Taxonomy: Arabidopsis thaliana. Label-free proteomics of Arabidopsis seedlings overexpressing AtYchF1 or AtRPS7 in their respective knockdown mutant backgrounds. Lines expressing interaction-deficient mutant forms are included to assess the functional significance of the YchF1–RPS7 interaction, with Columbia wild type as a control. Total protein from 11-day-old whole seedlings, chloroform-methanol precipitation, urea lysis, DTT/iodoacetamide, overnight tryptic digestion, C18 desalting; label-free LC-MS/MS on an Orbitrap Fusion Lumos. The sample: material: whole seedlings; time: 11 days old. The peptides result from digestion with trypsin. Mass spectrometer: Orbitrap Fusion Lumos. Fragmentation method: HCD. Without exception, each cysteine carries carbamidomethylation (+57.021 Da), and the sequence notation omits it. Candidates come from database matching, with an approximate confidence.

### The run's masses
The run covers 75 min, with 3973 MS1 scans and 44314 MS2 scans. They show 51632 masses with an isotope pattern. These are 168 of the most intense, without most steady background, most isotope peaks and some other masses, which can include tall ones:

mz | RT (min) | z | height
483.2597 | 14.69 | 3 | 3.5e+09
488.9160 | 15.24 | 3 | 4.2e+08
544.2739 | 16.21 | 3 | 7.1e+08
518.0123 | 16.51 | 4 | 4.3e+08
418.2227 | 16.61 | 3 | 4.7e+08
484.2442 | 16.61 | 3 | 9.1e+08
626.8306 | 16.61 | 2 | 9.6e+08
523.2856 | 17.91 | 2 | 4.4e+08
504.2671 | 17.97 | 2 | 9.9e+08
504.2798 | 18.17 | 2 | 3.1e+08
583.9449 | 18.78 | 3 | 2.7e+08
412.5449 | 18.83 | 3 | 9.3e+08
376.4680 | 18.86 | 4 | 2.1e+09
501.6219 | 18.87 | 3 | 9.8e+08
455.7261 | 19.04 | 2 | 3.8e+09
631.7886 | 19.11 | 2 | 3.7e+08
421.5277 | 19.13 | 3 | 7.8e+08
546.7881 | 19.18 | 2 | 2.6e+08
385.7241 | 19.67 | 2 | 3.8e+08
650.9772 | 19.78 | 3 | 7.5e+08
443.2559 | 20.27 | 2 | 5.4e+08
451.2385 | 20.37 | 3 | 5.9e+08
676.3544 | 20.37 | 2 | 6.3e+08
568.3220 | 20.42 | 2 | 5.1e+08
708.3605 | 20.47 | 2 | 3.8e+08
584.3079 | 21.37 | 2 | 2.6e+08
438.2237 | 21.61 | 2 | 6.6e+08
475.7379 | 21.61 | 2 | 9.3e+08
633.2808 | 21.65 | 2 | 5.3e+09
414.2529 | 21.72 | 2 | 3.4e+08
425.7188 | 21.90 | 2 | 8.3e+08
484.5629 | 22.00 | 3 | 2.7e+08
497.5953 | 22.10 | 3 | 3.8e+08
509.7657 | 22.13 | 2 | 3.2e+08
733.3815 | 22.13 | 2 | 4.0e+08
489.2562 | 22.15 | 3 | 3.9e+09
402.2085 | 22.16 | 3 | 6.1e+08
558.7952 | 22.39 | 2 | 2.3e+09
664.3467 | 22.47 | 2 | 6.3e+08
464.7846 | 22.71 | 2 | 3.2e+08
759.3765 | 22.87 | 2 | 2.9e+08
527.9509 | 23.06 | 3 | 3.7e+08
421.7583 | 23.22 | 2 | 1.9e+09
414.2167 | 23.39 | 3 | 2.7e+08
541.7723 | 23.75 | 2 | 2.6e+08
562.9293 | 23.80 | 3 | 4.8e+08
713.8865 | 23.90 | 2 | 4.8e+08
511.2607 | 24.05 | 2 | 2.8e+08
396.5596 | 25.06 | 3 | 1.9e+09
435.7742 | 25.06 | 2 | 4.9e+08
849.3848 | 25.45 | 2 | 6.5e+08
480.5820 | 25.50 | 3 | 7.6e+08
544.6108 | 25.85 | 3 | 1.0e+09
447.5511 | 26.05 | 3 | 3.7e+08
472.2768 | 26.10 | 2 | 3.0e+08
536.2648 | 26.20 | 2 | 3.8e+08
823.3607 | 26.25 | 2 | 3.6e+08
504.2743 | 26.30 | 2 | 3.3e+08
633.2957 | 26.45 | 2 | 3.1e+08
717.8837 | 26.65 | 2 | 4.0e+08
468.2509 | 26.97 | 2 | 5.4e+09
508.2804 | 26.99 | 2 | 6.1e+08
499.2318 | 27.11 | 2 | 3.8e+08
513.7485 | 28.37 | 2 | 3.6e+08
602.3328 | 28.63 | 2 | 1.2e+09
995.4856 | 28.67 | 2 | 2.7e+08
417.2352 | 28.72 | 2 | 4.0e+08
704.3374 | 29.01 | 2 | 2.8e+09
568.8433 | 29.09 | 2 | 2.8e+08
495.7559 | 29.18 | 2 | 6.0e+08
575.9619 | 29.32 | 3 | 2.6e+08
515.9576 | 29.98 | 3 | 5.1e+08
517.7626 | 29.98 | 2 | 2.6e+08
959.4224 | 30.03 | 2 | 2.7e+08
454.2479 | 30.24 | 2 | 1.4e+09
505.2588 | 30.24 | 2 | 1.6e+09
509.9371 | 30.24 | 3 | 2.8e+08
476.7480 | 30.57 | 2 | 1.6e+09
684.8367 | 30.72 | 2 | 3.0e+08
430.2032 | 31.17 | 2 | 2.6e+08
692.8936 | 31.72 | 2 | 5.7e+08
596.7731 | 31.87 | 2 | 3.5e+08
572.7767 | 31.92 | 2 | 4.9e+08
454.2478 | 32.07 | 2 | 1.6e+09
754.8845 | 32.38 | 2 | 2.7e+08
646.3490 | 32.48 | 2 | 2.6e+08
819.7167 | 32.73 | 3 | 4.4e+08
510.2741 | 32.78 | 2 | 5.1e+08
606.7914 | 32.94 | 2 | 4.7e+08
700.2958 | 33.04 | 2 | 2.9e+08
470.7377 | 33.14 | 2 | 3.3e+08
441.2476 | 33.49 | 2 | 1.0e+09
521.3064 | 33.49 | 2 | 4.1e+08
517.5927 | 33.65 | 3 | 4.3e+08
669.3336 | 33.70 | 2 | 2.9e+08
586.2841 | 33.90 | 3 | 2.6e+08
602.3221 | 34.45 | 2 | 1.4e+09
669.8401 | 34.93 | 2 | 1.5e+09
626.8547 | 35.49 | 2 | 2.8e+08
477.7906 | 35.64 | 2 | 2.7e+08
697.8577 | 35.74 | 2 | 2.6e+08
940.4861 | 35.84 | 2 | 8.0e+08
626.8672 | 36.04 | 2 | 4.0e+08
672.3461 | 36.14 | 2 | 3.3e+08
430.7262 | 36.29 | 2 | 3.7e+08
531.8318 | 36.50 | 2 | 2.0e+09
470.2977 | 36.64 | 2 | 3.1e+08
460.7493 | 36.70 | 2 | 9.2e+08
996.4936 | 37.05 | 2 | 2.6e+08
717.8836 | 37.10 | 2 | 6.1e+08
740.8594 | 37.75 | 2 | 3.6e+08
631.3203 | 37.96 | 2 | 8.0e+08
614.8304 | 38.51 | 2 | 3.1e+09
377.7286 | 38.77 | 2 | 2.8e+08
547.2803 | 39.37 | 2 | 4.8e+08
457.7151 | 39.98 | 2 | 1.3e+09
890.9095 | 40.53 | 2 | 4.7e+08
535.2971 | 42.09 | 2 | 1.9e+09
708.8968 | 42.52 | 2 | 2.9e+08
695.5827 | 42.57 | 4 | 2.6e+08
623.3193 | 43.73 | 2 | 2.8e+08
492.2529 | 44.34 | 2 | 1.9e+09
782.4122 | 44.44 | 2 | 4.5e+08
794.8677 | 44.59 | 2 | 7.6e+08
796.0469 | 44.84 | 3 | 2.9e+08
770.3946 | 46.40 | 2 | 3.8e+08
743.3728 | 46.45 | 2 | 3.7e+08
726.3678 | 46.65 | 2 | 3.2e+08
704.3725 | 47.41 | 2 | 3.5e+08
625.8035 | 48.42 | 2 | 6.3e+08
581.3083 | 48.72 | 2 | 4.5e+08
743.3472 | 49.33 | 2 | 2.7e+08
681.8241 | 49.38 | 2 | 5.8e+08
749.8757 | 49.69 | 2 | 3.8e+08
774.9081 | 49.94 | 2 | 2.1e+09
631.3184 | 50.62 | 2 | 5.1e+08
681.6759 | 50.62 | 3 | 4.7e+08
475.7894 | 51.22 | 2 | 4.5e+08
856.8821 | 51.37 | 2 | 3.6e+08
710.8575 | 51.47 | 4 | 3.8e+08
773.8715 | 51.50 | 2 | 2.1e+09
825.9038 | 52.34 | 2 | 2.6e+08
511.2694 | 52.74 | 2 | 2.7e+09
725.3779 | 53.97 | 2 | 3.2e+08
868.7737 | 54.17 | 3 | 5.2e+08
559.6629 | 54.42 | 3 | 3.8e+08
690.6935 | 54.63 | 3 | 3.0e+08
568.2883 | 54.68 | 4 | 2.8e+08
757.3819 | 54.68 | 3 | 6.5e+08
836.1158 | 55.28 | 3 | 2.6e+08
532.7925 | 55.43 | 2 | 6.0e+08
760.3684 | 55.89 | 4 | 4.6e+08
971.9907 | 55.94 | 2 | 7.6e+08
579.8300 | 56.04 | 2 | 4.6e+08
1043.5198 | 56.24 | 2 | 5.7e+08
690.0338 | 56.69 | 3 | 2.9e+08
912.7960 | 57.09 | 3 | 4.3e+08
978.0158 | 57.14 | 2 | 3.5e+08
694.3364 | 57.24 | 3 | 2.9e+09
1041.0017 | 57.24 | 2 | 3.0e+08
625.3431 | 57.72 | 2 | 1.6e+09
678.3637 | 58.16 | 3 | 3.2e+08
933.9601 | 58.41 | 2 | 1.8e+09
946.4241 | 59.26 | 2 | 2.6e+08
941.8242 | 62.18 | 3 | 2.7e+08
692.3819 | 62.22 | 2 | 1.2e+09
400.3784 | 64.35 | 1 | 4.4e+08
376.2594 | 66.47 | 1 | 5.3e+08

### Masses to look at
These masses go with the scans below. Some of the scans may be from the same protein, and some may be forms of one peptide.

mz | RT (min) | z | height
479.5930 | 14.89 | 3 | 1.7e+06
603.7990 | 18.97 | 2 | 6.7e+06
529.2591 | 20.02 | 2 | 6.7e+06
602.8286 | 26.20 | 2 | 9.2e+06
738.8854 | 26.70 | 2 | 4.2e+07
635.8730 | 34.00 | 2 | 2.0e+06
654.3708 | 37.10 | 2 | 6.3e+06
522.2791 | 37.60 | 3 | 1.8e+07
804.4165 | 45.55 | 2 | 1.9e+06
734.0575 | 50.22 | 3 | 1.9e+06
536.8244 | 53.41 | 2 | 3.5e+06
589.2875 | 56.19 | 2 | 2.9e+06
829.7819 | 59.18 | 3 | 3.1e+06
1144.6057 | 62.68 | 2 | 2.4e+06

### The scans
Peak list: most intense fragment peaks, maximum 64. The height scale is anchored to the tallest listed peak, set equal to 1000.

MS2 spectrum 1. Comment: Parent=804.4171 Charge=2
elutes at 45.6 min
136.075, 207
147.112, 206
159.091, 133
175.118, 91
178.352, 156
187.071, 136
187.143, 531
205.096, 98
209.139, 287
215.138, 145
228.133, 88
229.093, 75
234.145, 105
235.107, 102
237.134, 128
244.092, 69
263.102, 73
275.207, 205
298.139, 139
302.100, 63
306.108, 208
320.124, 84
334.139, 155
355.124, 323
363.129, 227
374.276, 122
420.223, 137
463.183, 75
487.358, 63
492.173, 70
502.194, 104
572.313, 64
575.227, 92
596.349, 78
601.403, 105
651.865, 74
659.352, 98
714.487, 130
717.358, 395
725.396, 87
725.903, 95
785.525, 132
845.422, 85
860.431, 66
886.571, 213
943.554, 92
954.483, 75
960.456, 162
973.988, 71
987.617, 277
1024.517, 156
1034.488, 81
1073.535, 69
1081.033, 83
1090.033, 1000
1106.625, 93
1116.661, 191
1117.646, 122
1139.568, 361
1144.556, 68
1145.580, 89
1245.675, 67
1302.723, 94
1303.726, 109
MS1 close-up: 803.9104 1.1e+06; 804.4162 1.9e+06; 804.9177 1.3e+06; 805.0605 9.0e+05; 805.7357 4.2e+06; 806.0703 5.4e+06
Peaks accounted for: 147.112 y1 | 275.207 y2 | 374.276 y3 | 487.358 y4 | 601.403 y5 | 714.487 y6 | 785.525 y7 | 886.571 y8 | 987.617 y9 | 1116.661 y10 | 1302.723 y12 | 651.865 y12++ | 725.396 y13++ | 306.108 b2 | 363.129 b3 | 492.173 b4 | 334.139 internal FGE | 463.183 internal FGEE | 725.903 y13++ M+1 | 1303.726 y12 M+1
Candidates:
1. [Carbamyl]-DFGEETTALNIVKK, fairly high, 85%
2. something else, very low, 15%
Protein: Small ribosomal subunit protein eS12y (RPS12C, Q9SKZ3)

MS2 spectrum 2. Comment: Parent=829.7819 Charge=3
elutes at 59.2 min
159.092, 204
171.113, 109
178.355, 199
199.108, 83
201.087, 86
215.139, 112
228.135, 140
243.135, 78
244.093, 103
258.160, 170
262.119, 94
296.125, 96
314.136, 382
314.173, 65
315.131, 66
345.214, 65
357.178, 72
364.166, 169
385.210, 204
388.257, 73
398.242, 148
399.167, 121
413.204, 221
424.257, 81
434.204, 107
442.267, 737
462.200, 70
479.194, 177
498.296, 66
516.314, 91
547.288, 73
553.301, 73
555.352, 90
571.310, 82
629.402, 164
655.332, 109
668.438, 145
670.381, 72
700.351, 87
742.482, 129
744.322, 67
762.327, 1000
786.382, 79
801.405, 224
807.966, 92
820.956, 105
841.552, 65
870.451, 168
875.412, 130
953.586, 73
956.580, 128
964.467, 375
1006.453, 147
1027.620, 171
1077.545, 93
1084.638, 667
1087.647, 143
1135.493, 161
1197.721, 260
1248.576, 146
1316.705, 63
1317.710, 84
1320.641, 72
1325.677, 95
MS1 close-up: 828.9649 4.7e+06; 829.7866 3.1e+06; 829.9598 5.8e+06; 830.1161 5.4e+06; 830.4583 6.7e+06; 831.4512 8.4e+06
Peaks accounted for: 345.214 y3 | 571.310 y5 | 700.351 y6 | 801.405 y7 | 964.467 y8 | 1077.545 y9 | 1320.641 y11 | 442.267 b4 | 555.352 b5 | 668.438 b6 | 953.586 b8 | 553.301 y5-H2O | 424.257 b4-H2O | 357.178 internal INE | 159.092 imm W
Candidates:
1. AKELLIWVTINEIYTEEPPTK, high, 99%
Protein: Uncharacterized protein (AXX17_At1g09210, A0A178W8C5)
Probable co-eluting peptide: AEGGFLGADVILQQLK/2 at m/z 829.96, with 201.087 b2 | 315.131 b4 | 388.257 y3 | 462.200 b5 | 516.314 y4 | 629.402 y5 | 742.482 y6 | 841.552 y7 | 956.580 y8 | 1027.620 y9 | 1084.638 y10 | 1197.721 y11

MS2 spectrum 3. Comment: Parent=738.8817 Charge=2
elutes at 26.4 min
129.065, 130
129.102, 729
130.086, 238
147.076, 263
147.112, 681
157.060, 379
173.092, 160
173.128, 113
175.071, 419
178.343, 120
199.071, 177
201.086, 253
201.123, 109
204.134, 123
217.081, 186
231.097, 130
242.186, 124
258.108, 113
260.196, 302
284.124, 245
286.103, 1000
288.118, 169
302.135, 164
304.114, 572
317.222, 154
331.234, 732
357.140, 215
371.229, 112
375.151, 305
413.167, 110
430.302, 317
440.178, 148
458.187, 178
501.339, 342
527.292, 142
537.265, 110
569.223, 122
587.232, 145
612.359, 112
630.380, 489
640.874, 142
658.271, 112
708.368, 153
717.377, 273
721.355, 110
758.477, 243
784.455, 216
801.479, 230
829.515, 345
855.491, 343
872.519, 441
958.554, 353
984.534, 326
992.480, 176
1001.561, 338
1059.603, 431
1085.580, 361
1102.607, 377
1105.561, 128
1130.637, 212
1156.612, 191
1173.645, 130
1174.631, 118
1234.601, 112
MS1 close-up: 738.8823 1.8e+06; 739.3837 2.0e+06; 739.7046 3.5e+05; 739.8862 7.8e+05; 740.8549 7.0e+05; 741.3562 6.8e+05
Peaks accounted for: 147.112 y1 | 260.196 y2 | 331.234 y3 | 430.302 y4 | 501.339 y5 | 630.380 y6 | 801.479 y7 | 872.519 y8 | 1001.561 y9 | 1102.607 y10 | 1173.645 y11 | 175.071 b2 | 304.114 b3 | 375.151 b4 | 129.102 y1-H2O | 130.086 y1-NH3 | 242.186 y2-H2O | 784.455 y7-NH3 | 855.491 y8-NH3 | 984.534 y9-NH3 | 1085.580 y10-NH3 | 1156.612 y11-NH3 | 157.060 b2-H2O | 286.103 b3-H2O | 357.140 b4-H2O | 458.187 b5-H2O | 587.232 b6-H2O | 658.271 b7-H2O | 147.076 a2 | 173.092 internal AT | 199.071 internal SE-H2O | 201.086 internal EA | 217.081 internal SE | 231.097 internal TE | 284.124 internal EAT-H2O | 288.118 internal SEA | 302.135 internal EAT
Candidates:
1. SSEATEAK[Carbamyl]EAVAIK, fairly high, 90%
Protein: Uncharacterized protein (AXX17_At1g09210, A0A178W8C5)

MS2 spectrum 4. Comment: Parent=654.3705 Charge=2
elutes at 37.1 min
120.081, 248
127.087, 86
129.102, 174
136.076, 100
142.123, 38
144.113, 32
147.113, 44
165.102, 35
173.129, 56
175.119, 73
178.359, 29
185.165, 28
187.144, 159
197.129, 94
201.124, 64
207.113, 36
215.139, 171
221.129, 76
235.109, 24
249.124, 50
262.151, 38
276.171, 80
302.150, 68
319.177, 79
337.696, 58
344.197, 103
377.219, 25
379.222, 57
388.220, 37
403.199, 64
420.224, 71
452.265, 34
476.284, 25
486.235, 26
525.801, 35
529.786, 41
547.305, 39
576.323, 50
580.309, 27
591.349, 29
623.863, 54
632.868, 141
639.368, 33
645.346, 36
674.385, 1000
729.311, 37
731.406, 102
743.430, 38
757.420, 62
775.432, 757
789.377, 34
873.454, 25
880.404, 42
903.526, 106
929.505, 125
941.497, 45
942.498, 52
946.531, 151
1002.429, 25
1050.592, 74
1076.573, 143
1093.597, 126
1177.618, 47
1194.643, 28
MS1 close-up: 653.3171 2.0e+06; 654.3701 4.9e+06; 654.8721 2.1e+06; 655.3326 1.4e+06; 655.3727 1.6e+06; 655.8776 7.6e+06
Peaks accounted for: 175.119 y1 | 262.151 y2 | 476.284 y4 | 674.385 y6 | 337.696 y6++ | 775.432 y7 | 388.220 y7++ | 946.531 y8 | 1093.597 y9 | 547.305 y9++ | 1194.643 y10 | 215.139 b2 | 731.406 b6 | 757.420 y7-H2O | 929.505 y8-NH3 | 1076.573 y9-NH3 | 1177.618 y10-NH3 | 197.129 b2-H2O | 344.197 b3-H2O | 187.144 a2 | 173.129 internal LS-CO | 201.124 internal LS | 221.129 internal TF-CO | 249.124 internal TF | 319.177 internal FK[Carbamyl] | 420.224 internal TFK[Carbamyl] | 120.081 imm F
Candidates:
1. ITFK[Carbamyl]TPTTLSR, fairly high, 90%
Protein: Uncharacterized protein (AXX17_At1g09210, A0A178W8C5)

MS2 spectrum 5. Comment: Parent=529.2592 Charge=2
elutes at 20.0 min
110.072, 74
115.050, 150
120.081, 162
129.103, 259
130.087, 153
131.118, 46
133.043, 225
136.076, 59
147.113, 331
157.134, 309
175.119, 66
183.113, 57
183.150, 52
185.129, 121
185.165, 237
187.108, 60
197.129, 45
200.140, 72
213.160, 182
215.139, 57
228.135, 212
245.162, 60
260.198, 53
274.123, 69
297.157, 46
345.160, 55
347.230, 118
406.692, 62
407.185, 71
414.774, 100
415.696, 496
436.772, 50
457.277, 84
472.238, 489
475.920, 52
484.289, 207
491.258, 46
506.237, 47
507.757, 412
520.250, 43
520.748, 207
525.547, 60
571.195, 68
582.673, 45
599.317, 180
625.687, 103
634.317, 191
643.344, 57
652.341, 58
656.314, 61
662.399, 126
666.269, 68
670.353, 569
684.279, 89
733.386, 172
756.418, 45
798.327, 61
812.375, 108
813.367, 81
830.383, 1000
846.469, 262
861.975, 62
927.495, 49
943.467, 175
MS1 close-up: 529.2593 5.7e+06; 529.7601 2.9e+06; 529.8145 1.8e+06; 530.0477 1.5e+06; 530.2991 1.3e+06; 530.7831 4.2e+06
Peaks accounted for: 147.113 y1 | 260.198 y2 | 347.230 y3 | 484.289 y4 | 599.317 y5 | 670.353 y6 | 830.383 y7 | 415.696 y7++ | 943.467 y8 | 472.238 y8++ | 115.050 b1 | 228.135 b2 | 798.327 b7 | 129.103 y1-H2O | 130.087 y1-NH3 | 652.341 y6-H2O | 812.375 y7-H2O | 406.692 y7-H2O++ | 407.185 y7-NH3++ | 200.140 a2 | 520.250 prec-H2O++ | 520.748 prec-NH3++ | 274.123 internal LC | 345.160 internal LCA | 110.072 imm H | 133.043 imm C(cam)
Candidates:
1. [Carbamyl]-ALCADHSIK, fairly high, 85%
2. something else, very low, 15%
Protein: Small ribosomal subunit protein eS12y (RPS12C, Q9SKZ3)

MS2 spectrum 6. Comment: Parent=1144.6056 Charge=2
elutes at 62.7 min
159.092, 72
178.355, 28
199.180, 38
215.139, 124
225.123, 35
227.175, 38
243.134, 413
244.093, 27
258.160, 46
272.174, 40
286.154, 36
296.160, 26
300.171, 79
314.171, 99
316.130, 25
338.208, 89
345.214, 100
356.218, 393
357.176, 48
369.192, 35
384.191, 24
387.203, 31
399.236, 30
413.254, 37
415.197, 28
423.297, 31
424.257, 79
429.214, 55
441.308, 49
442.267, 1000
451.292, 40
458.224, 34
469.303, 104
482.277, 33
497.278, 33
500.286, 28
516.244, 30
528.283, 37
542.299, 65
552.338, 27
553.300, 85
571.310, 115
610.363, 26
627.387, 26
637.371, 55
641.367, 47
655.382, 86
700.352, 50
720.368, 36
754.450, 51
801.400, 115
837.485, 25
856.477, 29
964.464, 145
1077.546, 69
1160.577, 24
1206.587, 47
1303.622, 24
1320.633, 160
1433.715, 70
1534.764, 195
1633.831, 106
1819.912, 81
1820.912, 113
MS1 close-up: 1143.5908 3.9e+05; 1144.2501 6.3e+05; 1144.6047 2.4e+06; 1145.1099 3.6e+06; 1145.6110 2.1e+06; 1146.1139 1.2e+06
Compared with scan 2, the neutral mass is about 199.13 Da lighter. Recurring here: that scan's y3, y5, y6, y7, y8, y9 and y11. Shifted by that mass: that scan's b4 to 243.134 (b2 here), b5 to 356.218 (b3 here), b6 to 469.303 (b4 here), b8 to 754.450 (b6 here).
Peaks accounted for: 345.214 y3 | 442.267 y4 | 571.310 y5 | 700.352 y6 | 801.400 y7 | 964.464 y8 | 1077.546 y9 | 1206.587 y10 | 1320.633 y11 | 1433.715 y12 | 1534.764 y13 | 1633.831 y14 | 1819.912 y15 | 243.134 b2 | 356.218 b3 | 469.303 b4 | 655.382 b5 | 754.450 b6 | 424.257 y4-H2O | 553.300 y5-H2O | 225.123 b2-H2O | 338.208 b3-H2O | 451.292 b4-H2O | 637.371 b5-H2O | 837.485 b7-H2O | 215.139 a2 | 441.308 a4 | 627.387 a5 | 199.180 internal LL-CO | 227.175 internal LL | 244.093 internal NE | 258.160 internal WV-CO | 272.174 internal IW-CO | 286.154 internal WV | 296.160 internal PPT | 300.171 internal IW | 357.176 internal INE | 369.192 internal WVT-H2O | 387.203 internal WVT | 399.236 internal IWV | 413.254 internal LIW | 458.224 internal TINE | 500.286 internal IWVT | 159.092 imm W | 1820.912 y15 M+1
Candidates:
1. ELLIWVTINEIYTEEPPTK, high, 99%
Protein: Uncharacterized protein (AXX17_At1g09210, A0A178W8C5)

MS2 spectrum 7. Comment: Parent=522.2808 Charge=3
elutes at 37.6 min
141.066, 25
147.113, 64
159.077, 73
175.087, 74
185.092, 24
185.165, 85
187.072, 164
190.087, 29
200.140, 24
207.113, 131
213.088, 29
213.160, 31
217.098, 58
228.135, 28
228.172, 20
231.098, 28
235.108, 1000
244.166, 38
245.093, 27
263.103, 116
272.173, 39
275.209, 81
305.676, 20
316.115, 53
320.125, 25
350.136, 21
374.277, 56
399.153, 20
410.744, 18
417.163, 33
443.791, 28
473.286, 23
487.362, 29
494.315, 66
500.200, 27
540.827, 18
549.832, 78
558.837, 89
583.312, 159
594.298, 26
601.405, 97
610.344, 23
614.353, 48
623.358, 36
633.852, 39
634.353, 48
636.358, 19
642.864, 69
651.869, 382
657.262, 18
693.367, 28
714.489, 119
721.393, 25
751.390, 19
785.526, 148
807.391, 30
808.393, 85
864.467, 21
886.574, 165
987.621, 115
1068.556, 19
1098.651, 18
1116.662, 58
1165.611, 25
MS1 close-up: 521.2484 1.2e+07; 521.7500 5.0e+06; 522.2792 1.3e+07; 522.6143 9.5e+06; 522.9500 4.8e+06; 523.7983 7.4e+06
Relative to scan 1, this peptide measures about 43.00 Da lighter. Shared peaks include that scan's y4, y5, y6, y7, y8, y9, y10 and y12++. Shifted by that mass: that scan's b2 to 263.103, b3 to 320.125.
Peaks accounted for: 147.113 y1 | 275.209 y2 | 374.277 y3 | 487.362 y4 | 601.405 y5 | 714.489 y6 | 785.526 y7 | 886.574 y8 | 443.791 y8++ | 987.621 y9 | 494.315 y9++ | 1116.662 y10 | 558.837 y10++ | 623.358 y11++ | 651.869 y12++ | 263.103 b2 | 320.125 b3 | 1098.651 y10-H2O | 549.832 y10-H2O++ | 614.353 y11-H2O++ | 642.864 y12-H2O++ | 245.093 b2-H2O | 235.108 a2 | 159.077 internal GE-CO | 185.165 internal IV-CO | 187.072 internal GE | 200.140 internal LN-CO | 213.088 internal ET-H2O | 213.160 internal IV | 228.135 internal LN | 228.172 internal VK | 231.098 internal ET | 316.115 internal GEE | 417.163 internal GEET
Candidates:
1. DFGEETTALNIVKK, high, 99%
Protein: Small ribosomal subunit protein eS12y (RPS12C, Q9SKZ3)

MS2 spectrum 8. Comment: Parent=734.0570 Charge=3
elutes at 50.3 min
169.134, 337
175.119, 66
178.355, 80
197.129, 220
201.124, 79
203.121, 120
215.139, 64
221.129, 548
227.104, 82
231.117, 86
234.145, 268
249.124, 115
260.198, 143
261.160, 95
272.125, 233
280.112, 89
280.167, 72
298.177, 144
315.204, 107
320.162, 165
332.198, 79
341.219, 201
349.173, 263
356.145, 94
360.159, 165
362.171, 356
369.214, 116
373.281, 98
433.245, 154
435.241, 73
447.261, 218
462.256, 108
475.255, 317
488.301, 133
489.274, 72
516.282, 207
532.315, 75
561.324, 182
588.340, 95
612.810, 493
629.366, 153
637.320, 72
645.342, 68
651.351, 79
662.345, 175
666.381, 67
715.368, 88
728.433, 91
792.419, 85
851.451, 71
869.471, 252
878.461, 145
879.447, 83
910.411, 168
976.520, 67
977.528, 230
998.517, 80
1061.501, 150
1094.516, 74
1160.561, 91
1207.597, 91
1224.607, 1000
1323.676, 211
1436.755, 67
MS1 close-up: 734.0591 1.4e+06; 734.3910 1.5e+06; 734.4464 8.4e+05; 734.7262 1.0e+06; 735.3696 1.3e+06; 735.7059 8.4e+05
Peaks accounted for: 315.204 y3 | 869.471 y8 | 435.241 y8++ | 998.517 y9 | 1224.607 y11 | 612.810 y11++ | 1323.676 y12 | 662.345 y12++ | 1436.755 y13 | 792.419 y14++ | 878.461 y16++ | 976.520 y18++ | 651.351 y18+++ | 249.124 b2 | 201.124 y2-NH3 | 298.177 y3-NH3 | 851.451 y8-H2O | 1207.597 y11-NH3 | 231.117 b2-H2O | 221.129 a2 | 320.162 internal TAF | 332.198 internal AFI | 356.145 internal PEE | 369.214 internal PVTA | 433.245 internal TAFI | 516.282 internal PVTAF | 629.366 internal PVTAFI
Candidates:
1. TFPVTAFIVPEEPAKEEPAK, fairly high, 90%
Protein: Uncharacterized protein (AXX17_At1g09210, A0A178W8C5)

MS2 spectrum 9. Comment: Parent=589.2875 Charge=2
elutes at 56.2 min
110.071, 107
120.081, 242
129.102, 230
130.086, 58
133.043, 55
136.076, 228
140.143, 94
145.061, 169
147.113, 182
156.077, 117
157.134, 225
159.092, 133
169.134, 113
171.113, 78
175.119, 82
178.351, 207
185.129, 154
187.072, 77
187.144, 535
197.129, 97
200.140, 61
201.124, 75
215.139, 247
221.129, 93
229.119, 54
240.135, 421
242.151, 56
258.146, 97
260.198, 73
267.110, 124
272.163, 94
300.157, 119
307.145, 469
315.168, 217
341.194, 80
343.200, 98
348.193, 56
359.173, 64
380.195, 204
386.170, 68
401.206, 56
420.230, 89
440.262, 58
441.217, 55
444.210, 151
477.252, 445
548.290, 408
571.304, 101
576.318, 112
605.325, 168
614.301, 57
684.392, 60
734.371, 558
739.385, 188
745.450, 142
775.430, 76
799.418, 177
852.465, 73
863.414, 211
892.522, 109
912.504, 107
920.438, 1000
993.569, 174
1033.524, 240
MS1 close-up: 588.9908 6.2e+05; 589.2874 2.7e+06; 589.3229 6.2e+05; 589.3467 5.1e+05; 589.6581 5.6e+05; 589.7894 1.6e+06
Peaks accounted for: 147.113 y1 | 307.145 y2 | 420.230 y3 | 477.252 y4 | 548.290 y5 | 734.371 y6 | 863.414 y7 | 920.438 y8 | 1033.524 y9 | 145.061 b1 | 258.146 b2 | 315.168 b3 | 444.210 b4 | 129.102 y1-H2O | 130.086 y1-NH3 | 359.173 y6-NH3++ | 240.135 b2-H2O | 171.113 internal LG | 187.072 internal GE | 242.151 internal AGL | 300.157 internal LGE | 133.043 imm C(cam) | 159.092 imm W
Candidates:
1. [Carbamyl]-TLGEWAGLCK, fairly high, 90%
Protein: Small ribosomal subunit protein eS12y (RPS12C, Q9SKZ3) (or a close relative)

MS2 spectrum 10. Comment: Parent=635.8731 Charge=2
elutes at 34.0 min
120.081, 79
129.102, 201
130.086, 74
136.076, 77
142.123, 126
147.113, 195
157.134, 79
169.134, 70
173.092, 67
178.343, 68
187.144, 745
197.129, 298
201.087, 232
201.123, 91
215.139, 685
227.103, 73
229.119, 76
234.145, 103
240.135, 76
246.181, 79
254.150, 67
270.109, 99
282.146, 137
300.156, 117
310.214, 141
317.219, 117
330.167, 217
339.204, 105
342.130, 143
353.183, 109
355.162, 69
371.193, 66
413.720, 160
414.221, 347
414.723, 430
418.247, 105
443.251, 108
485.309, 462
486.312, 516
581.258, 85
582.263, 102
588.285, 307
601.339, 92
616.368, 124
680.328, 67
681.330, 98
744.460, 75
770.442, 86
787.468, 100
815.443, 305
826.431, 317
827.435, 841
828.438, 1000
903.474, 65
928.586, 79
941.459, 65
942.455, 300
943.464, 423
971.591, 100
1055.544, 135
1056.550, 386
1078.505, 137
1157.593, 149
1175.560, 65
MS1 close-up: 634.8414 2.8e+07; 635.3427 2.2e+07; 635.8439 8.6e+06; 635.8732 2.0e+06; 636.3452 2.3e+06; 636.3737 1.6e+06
Peaks accounted for: 147.113 y1 | 246.181 y2 | 317.219 y3 | 616.368 y6 | 787.468 y7 | 971.591 y9 | 201.087 b2 | 300.156 b3 | 371.193 b4 | 129.102 y1-H2O | 130.086 y1-NH3 | 770.442 y7-NH3 | 282.146 b3-H2O | 353.183 b4-H2O | 173.092 a2
Candidates:
1. EAVAIK[Carbamyl]EAVAVK, low, 40%
2. something else, low, 60%
Protein: Uncharacterized protein (AXX17_At1g09210, A0A178W8C5), if the peptide is right

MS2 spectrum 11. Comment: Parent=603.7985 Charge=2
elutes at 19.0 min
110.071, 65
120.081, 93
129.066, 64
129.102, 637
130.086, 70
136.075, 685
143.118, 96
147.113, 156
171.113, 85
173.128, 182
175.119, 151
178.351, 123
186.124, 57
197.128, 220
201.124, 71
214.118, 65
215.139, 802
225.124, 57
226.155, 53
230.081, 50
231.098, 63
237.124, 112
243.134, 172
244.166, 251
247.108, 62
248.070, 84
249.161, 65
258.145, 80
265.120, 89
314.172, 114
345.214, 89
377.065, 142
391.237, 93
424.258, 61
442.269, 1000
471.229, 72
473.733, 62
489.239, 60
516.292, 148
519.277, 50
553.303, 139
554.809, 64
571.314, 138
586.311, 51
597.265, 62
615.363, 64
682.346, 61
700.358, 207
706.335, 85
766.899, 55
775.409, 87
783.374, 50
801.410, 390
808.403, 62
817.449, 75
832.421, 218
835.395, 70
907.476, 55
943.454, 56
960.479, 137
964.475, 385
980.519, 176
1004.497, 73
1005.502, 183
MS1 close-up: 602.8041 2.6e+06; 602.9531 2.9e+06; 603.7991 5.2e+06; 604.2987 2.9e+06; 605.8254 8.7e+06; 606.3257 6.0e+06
Against scan 6, this peptide measures about 1081.61 Da lighter. The peaks in common include scan 6's b2, y3, y4, y5, y6, y7 and y8.
Peaks accounted for: 147.113 y1 | 345.214 y3 | 442.269 y4 | 571.314 y5 | 700.358 y6 | 801.410 y7 | 964.475 y8 | 243.134 b2 | 129.102 y1-H2O | 130.086 y1-NH3 | 424.258 y4-H2O | 553.303 y5-H2O | 682.346 y6-H2O | 783.374 y7-H2O | 473.733 y8-H2O++ | 225.124 b2-H2O | 489.239 b4-H2O | 215.139 a2 | 231.098 internal TE | 237.124 internal YT-CO | 247.108 internal YT-H2O | 265.120 internal YT | 136.075 imm Y
Candidates:
1. EIYTEEPPTK, high, 98%
Protein: Uncharacterized protein (AXX17_At1g09210, A0A178W8C5)

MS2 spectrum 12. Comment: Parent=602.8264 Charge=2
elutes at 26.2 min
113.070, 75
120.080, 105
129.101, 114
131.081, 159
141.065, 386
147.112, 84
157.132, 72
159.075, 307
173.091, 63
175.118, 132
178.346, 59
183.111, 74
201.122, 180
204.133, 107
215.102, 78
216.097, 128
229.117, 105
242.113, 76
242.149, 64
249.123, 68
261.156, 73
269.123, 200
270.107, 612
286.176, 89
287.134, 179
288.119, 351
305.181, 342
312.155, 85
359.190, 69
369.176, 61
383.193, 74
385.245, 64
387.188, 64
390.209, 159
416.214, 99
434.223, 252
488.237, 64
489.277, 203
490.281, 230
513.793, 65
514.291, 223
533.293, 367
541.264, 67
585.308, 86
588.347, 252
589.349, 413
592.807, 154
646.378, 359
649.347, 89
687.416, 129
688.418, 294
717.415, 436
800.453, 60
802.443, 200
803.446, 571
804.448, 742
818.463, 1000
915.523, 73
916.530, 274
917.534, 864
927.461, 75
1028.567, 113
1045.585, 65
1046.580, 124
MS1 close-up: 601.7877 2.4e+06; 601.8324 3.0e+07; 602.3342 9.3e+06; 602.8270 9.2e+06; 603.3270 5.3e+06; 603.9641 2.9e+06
Peaks accounted for: 147.112 y1 | 204.133 y2 | 305.181 y3 | 434.223 y4 | 533.293 y5 | 646.378 y6 | 717.415 y7 | 818.463 y8 | 917.534 y9 | 1046.580 y10 | 159.075 b2 | 288.119 b3 | 387.188 b4 | 488.237 b5 | 129.101 y1-H2O | 416.214 y4-H2O | 800.453 y8-H2O | 1028.567 y10-H2O | 141.065 b2-H2O | 270.107 b3-H2O | 369.176 b4-H2O | 541.264 b6-H2O | 131.081 a2 | 359.190 a4 | 173.091 internal TA | 183.111 internal VT-H2O | 201.122 internal VT | 229.117 internal EV | 286.176 internal TAI | 385.245 internal VTAI
Candidates:
1. GTEVTAIVETGK, high, 99%
Protein: Uncharacterized protein (AXX17_At1g09210, A0A178W8C5)

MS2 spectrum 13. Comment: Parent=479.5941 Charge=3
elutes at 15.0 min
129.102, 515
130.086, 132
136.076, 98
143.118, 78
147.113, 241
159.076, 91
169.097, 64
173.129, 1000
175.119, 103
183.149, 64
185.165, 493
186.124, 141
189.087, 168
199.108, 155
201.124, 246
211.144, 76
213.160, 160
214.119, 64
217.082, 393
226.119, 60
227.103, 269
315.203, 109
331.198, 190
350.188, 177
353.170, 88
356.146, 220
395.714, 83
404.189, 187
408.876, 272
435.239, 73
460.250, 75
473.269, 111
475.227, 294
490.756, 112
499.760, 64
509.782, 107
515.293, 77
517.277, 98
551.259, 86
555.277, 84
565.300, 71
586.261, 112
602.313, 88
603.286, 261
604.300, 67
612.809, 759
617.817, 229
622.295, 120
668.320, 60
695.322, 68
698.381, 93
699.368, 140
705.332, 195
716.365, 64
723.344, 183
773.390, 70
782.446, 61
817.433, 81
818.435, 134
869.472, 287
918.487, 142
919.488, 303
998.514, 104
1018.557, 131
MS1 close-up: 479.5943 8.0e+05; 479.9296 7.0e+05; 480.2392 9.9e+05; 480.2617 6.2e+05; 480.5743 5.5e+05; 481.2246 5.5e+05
Compared with scan 8, this peptide measures about 763.39 Da lighter. Shared peaks include that scan's y3, y8, y8++, y9 and y11++.
Peaks accounted for: 147.113 y1 | 315.203 y3 | 869.472 y8 | 435.239 y8++ | 998.514 y9 | 499.760 y9++ | 612.809 y11++ | 408.876 y11+++ | 213.160 b2 | 129.102 y1-H2O | 130.086 y1-NH3 | 201.124 y2-NH3 | 555.277 y5-H2O | 490.756 y9-H2O++ | 604.300 y11-NH3++ | 185.165 a2 | 356.146 internal PEE
Candidates:
1. IVPEEPAKEEPAK, medium, 80%
2. something else, very low, 20%
Protein: Uncharacterized protein (AXX17_At1g09210, A0A178W8C5), if the peptide is right

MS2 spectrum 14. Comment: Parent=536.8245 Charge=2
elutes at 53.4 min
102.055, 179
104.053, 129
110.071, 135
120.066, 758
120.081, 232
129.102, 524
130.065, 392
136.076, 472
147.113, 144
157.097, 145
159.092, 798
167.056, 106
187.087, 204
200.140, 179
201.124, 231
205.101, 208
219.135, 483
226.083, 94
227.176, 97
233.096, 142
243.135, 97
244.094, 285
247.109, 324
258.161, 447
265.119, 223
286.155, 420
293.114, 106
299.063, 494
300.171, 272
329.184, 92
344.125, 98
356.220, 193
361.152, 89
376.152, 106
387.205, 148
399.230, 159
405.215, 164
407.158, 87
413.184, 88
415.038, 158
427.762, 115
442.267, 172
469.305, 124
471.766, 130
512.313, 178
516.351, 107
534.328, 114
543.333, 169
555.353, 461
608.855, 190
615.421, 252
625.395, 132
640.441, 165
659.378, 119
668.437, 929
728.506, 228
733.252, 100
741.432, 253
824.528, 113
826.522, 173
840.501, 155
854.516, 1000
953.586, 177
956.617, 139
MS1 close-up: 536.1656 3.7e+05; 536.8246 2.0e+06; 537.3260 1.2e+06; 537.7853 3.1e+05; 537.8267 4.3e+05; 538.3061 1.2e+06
Relative to scan 2, the neutral mass is about 1414.69 Da lighter. The peaks in common include that scan's b4, b5, b6 and b8.
Peaks accounted for: 120.066 y1 | 219.135 y2 | 405.215 y3 | 200.140 b2 | 329.184 b3 | 442.267 b4 | 555.353 b5 | 668.437 b6 | 854.516 b7 | 427.762 b7++ | 953.586 b8 | 102.055 y1-H2O | 201.124 y2-H2O | 387.205 y3-H2O | 640.441 a6 | 826.522 a7 | 356.220 internal ELL | 469.305 internal ELLI | 159.092 imm W
Candidates:
1. AKELLIWVT, high, 99%
Protein: Uncharacterized protein (AXX17_At1g09210, A0A178W8C5)

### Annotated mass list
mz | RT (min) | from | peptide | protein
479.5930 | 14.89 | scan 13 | IVPEEPAKEEPAK (uncertain) | Uncharacterized protein (A0A178W8C5), if the peptide is right
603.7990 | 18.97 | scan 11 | EIYTEEPPTK | Uncharacterized protein (A0A178W8C5)
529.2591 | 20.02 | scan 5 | [Carbamyl]-ALCADHSIK | RPS12C
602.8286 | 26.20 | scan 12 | GTEVTAIVETGK | Uncharacterized protein (A0A178W8C5)
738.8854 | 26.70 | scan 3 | SSEATEAK[Carbamyl]EAVAIK | Uncharacterized protein (A0A178W8C5)
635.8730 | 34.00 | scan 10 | EAVAIK[Carbamyl]EAVAVK (only a guess) | Uncharacterized protein (A0A178W8C5), if the peptide is right
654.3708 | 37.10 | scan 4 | ITFK[Carbamyl]TPTTLSR | Uncharacterized protein (A0A178W8C5)
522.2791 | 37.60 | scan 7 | DFGEETTALNIVKK | RPS12C
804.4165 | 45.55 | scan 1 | [Carbamyl]-DFGEETTALNIVKK | RPS12C
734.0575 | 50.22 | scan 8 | TFPVTAFIVPEEPAKEEPAK | Uncharacterized protein (A0A178W8C5)
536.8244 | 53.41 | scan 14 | AKELLIWVT | Uncharacterized protein (A0A178W8C5)
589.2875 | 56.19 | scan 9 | [Carbamyl]-TLGEWAGLCK | RPS12C (or a close relative)
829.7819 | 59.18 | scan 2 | AKELLIWVTINEIYTEEPPTK | Uncharacterized protein (A0A178W8C5)
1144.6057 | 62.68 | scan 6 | ELLIWVTINEIYTEEPPTK | Uncharacterized protein (A0A178W8C5)

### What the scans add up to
- Scans 1, 5, 7 and 9: 3 peptides of Small ribosomal subunit protein eS12y (RPS12C, Q9SKZ3). These scans cover residues 80-88, 97-106 and 126-139 of its 144 residues. 1 of the peptides could also come from a close relative.
- Scans 2, 3, 4, 6, 8, 11, 12 and 14: 8 peptides of Uncharacterized protein (AXX17_At1g09210, A0A178W8C5). These scans cover residues 78-89, 98-149 and 157-170 of its 179 residues. Scans 10 and 13 may belong here too.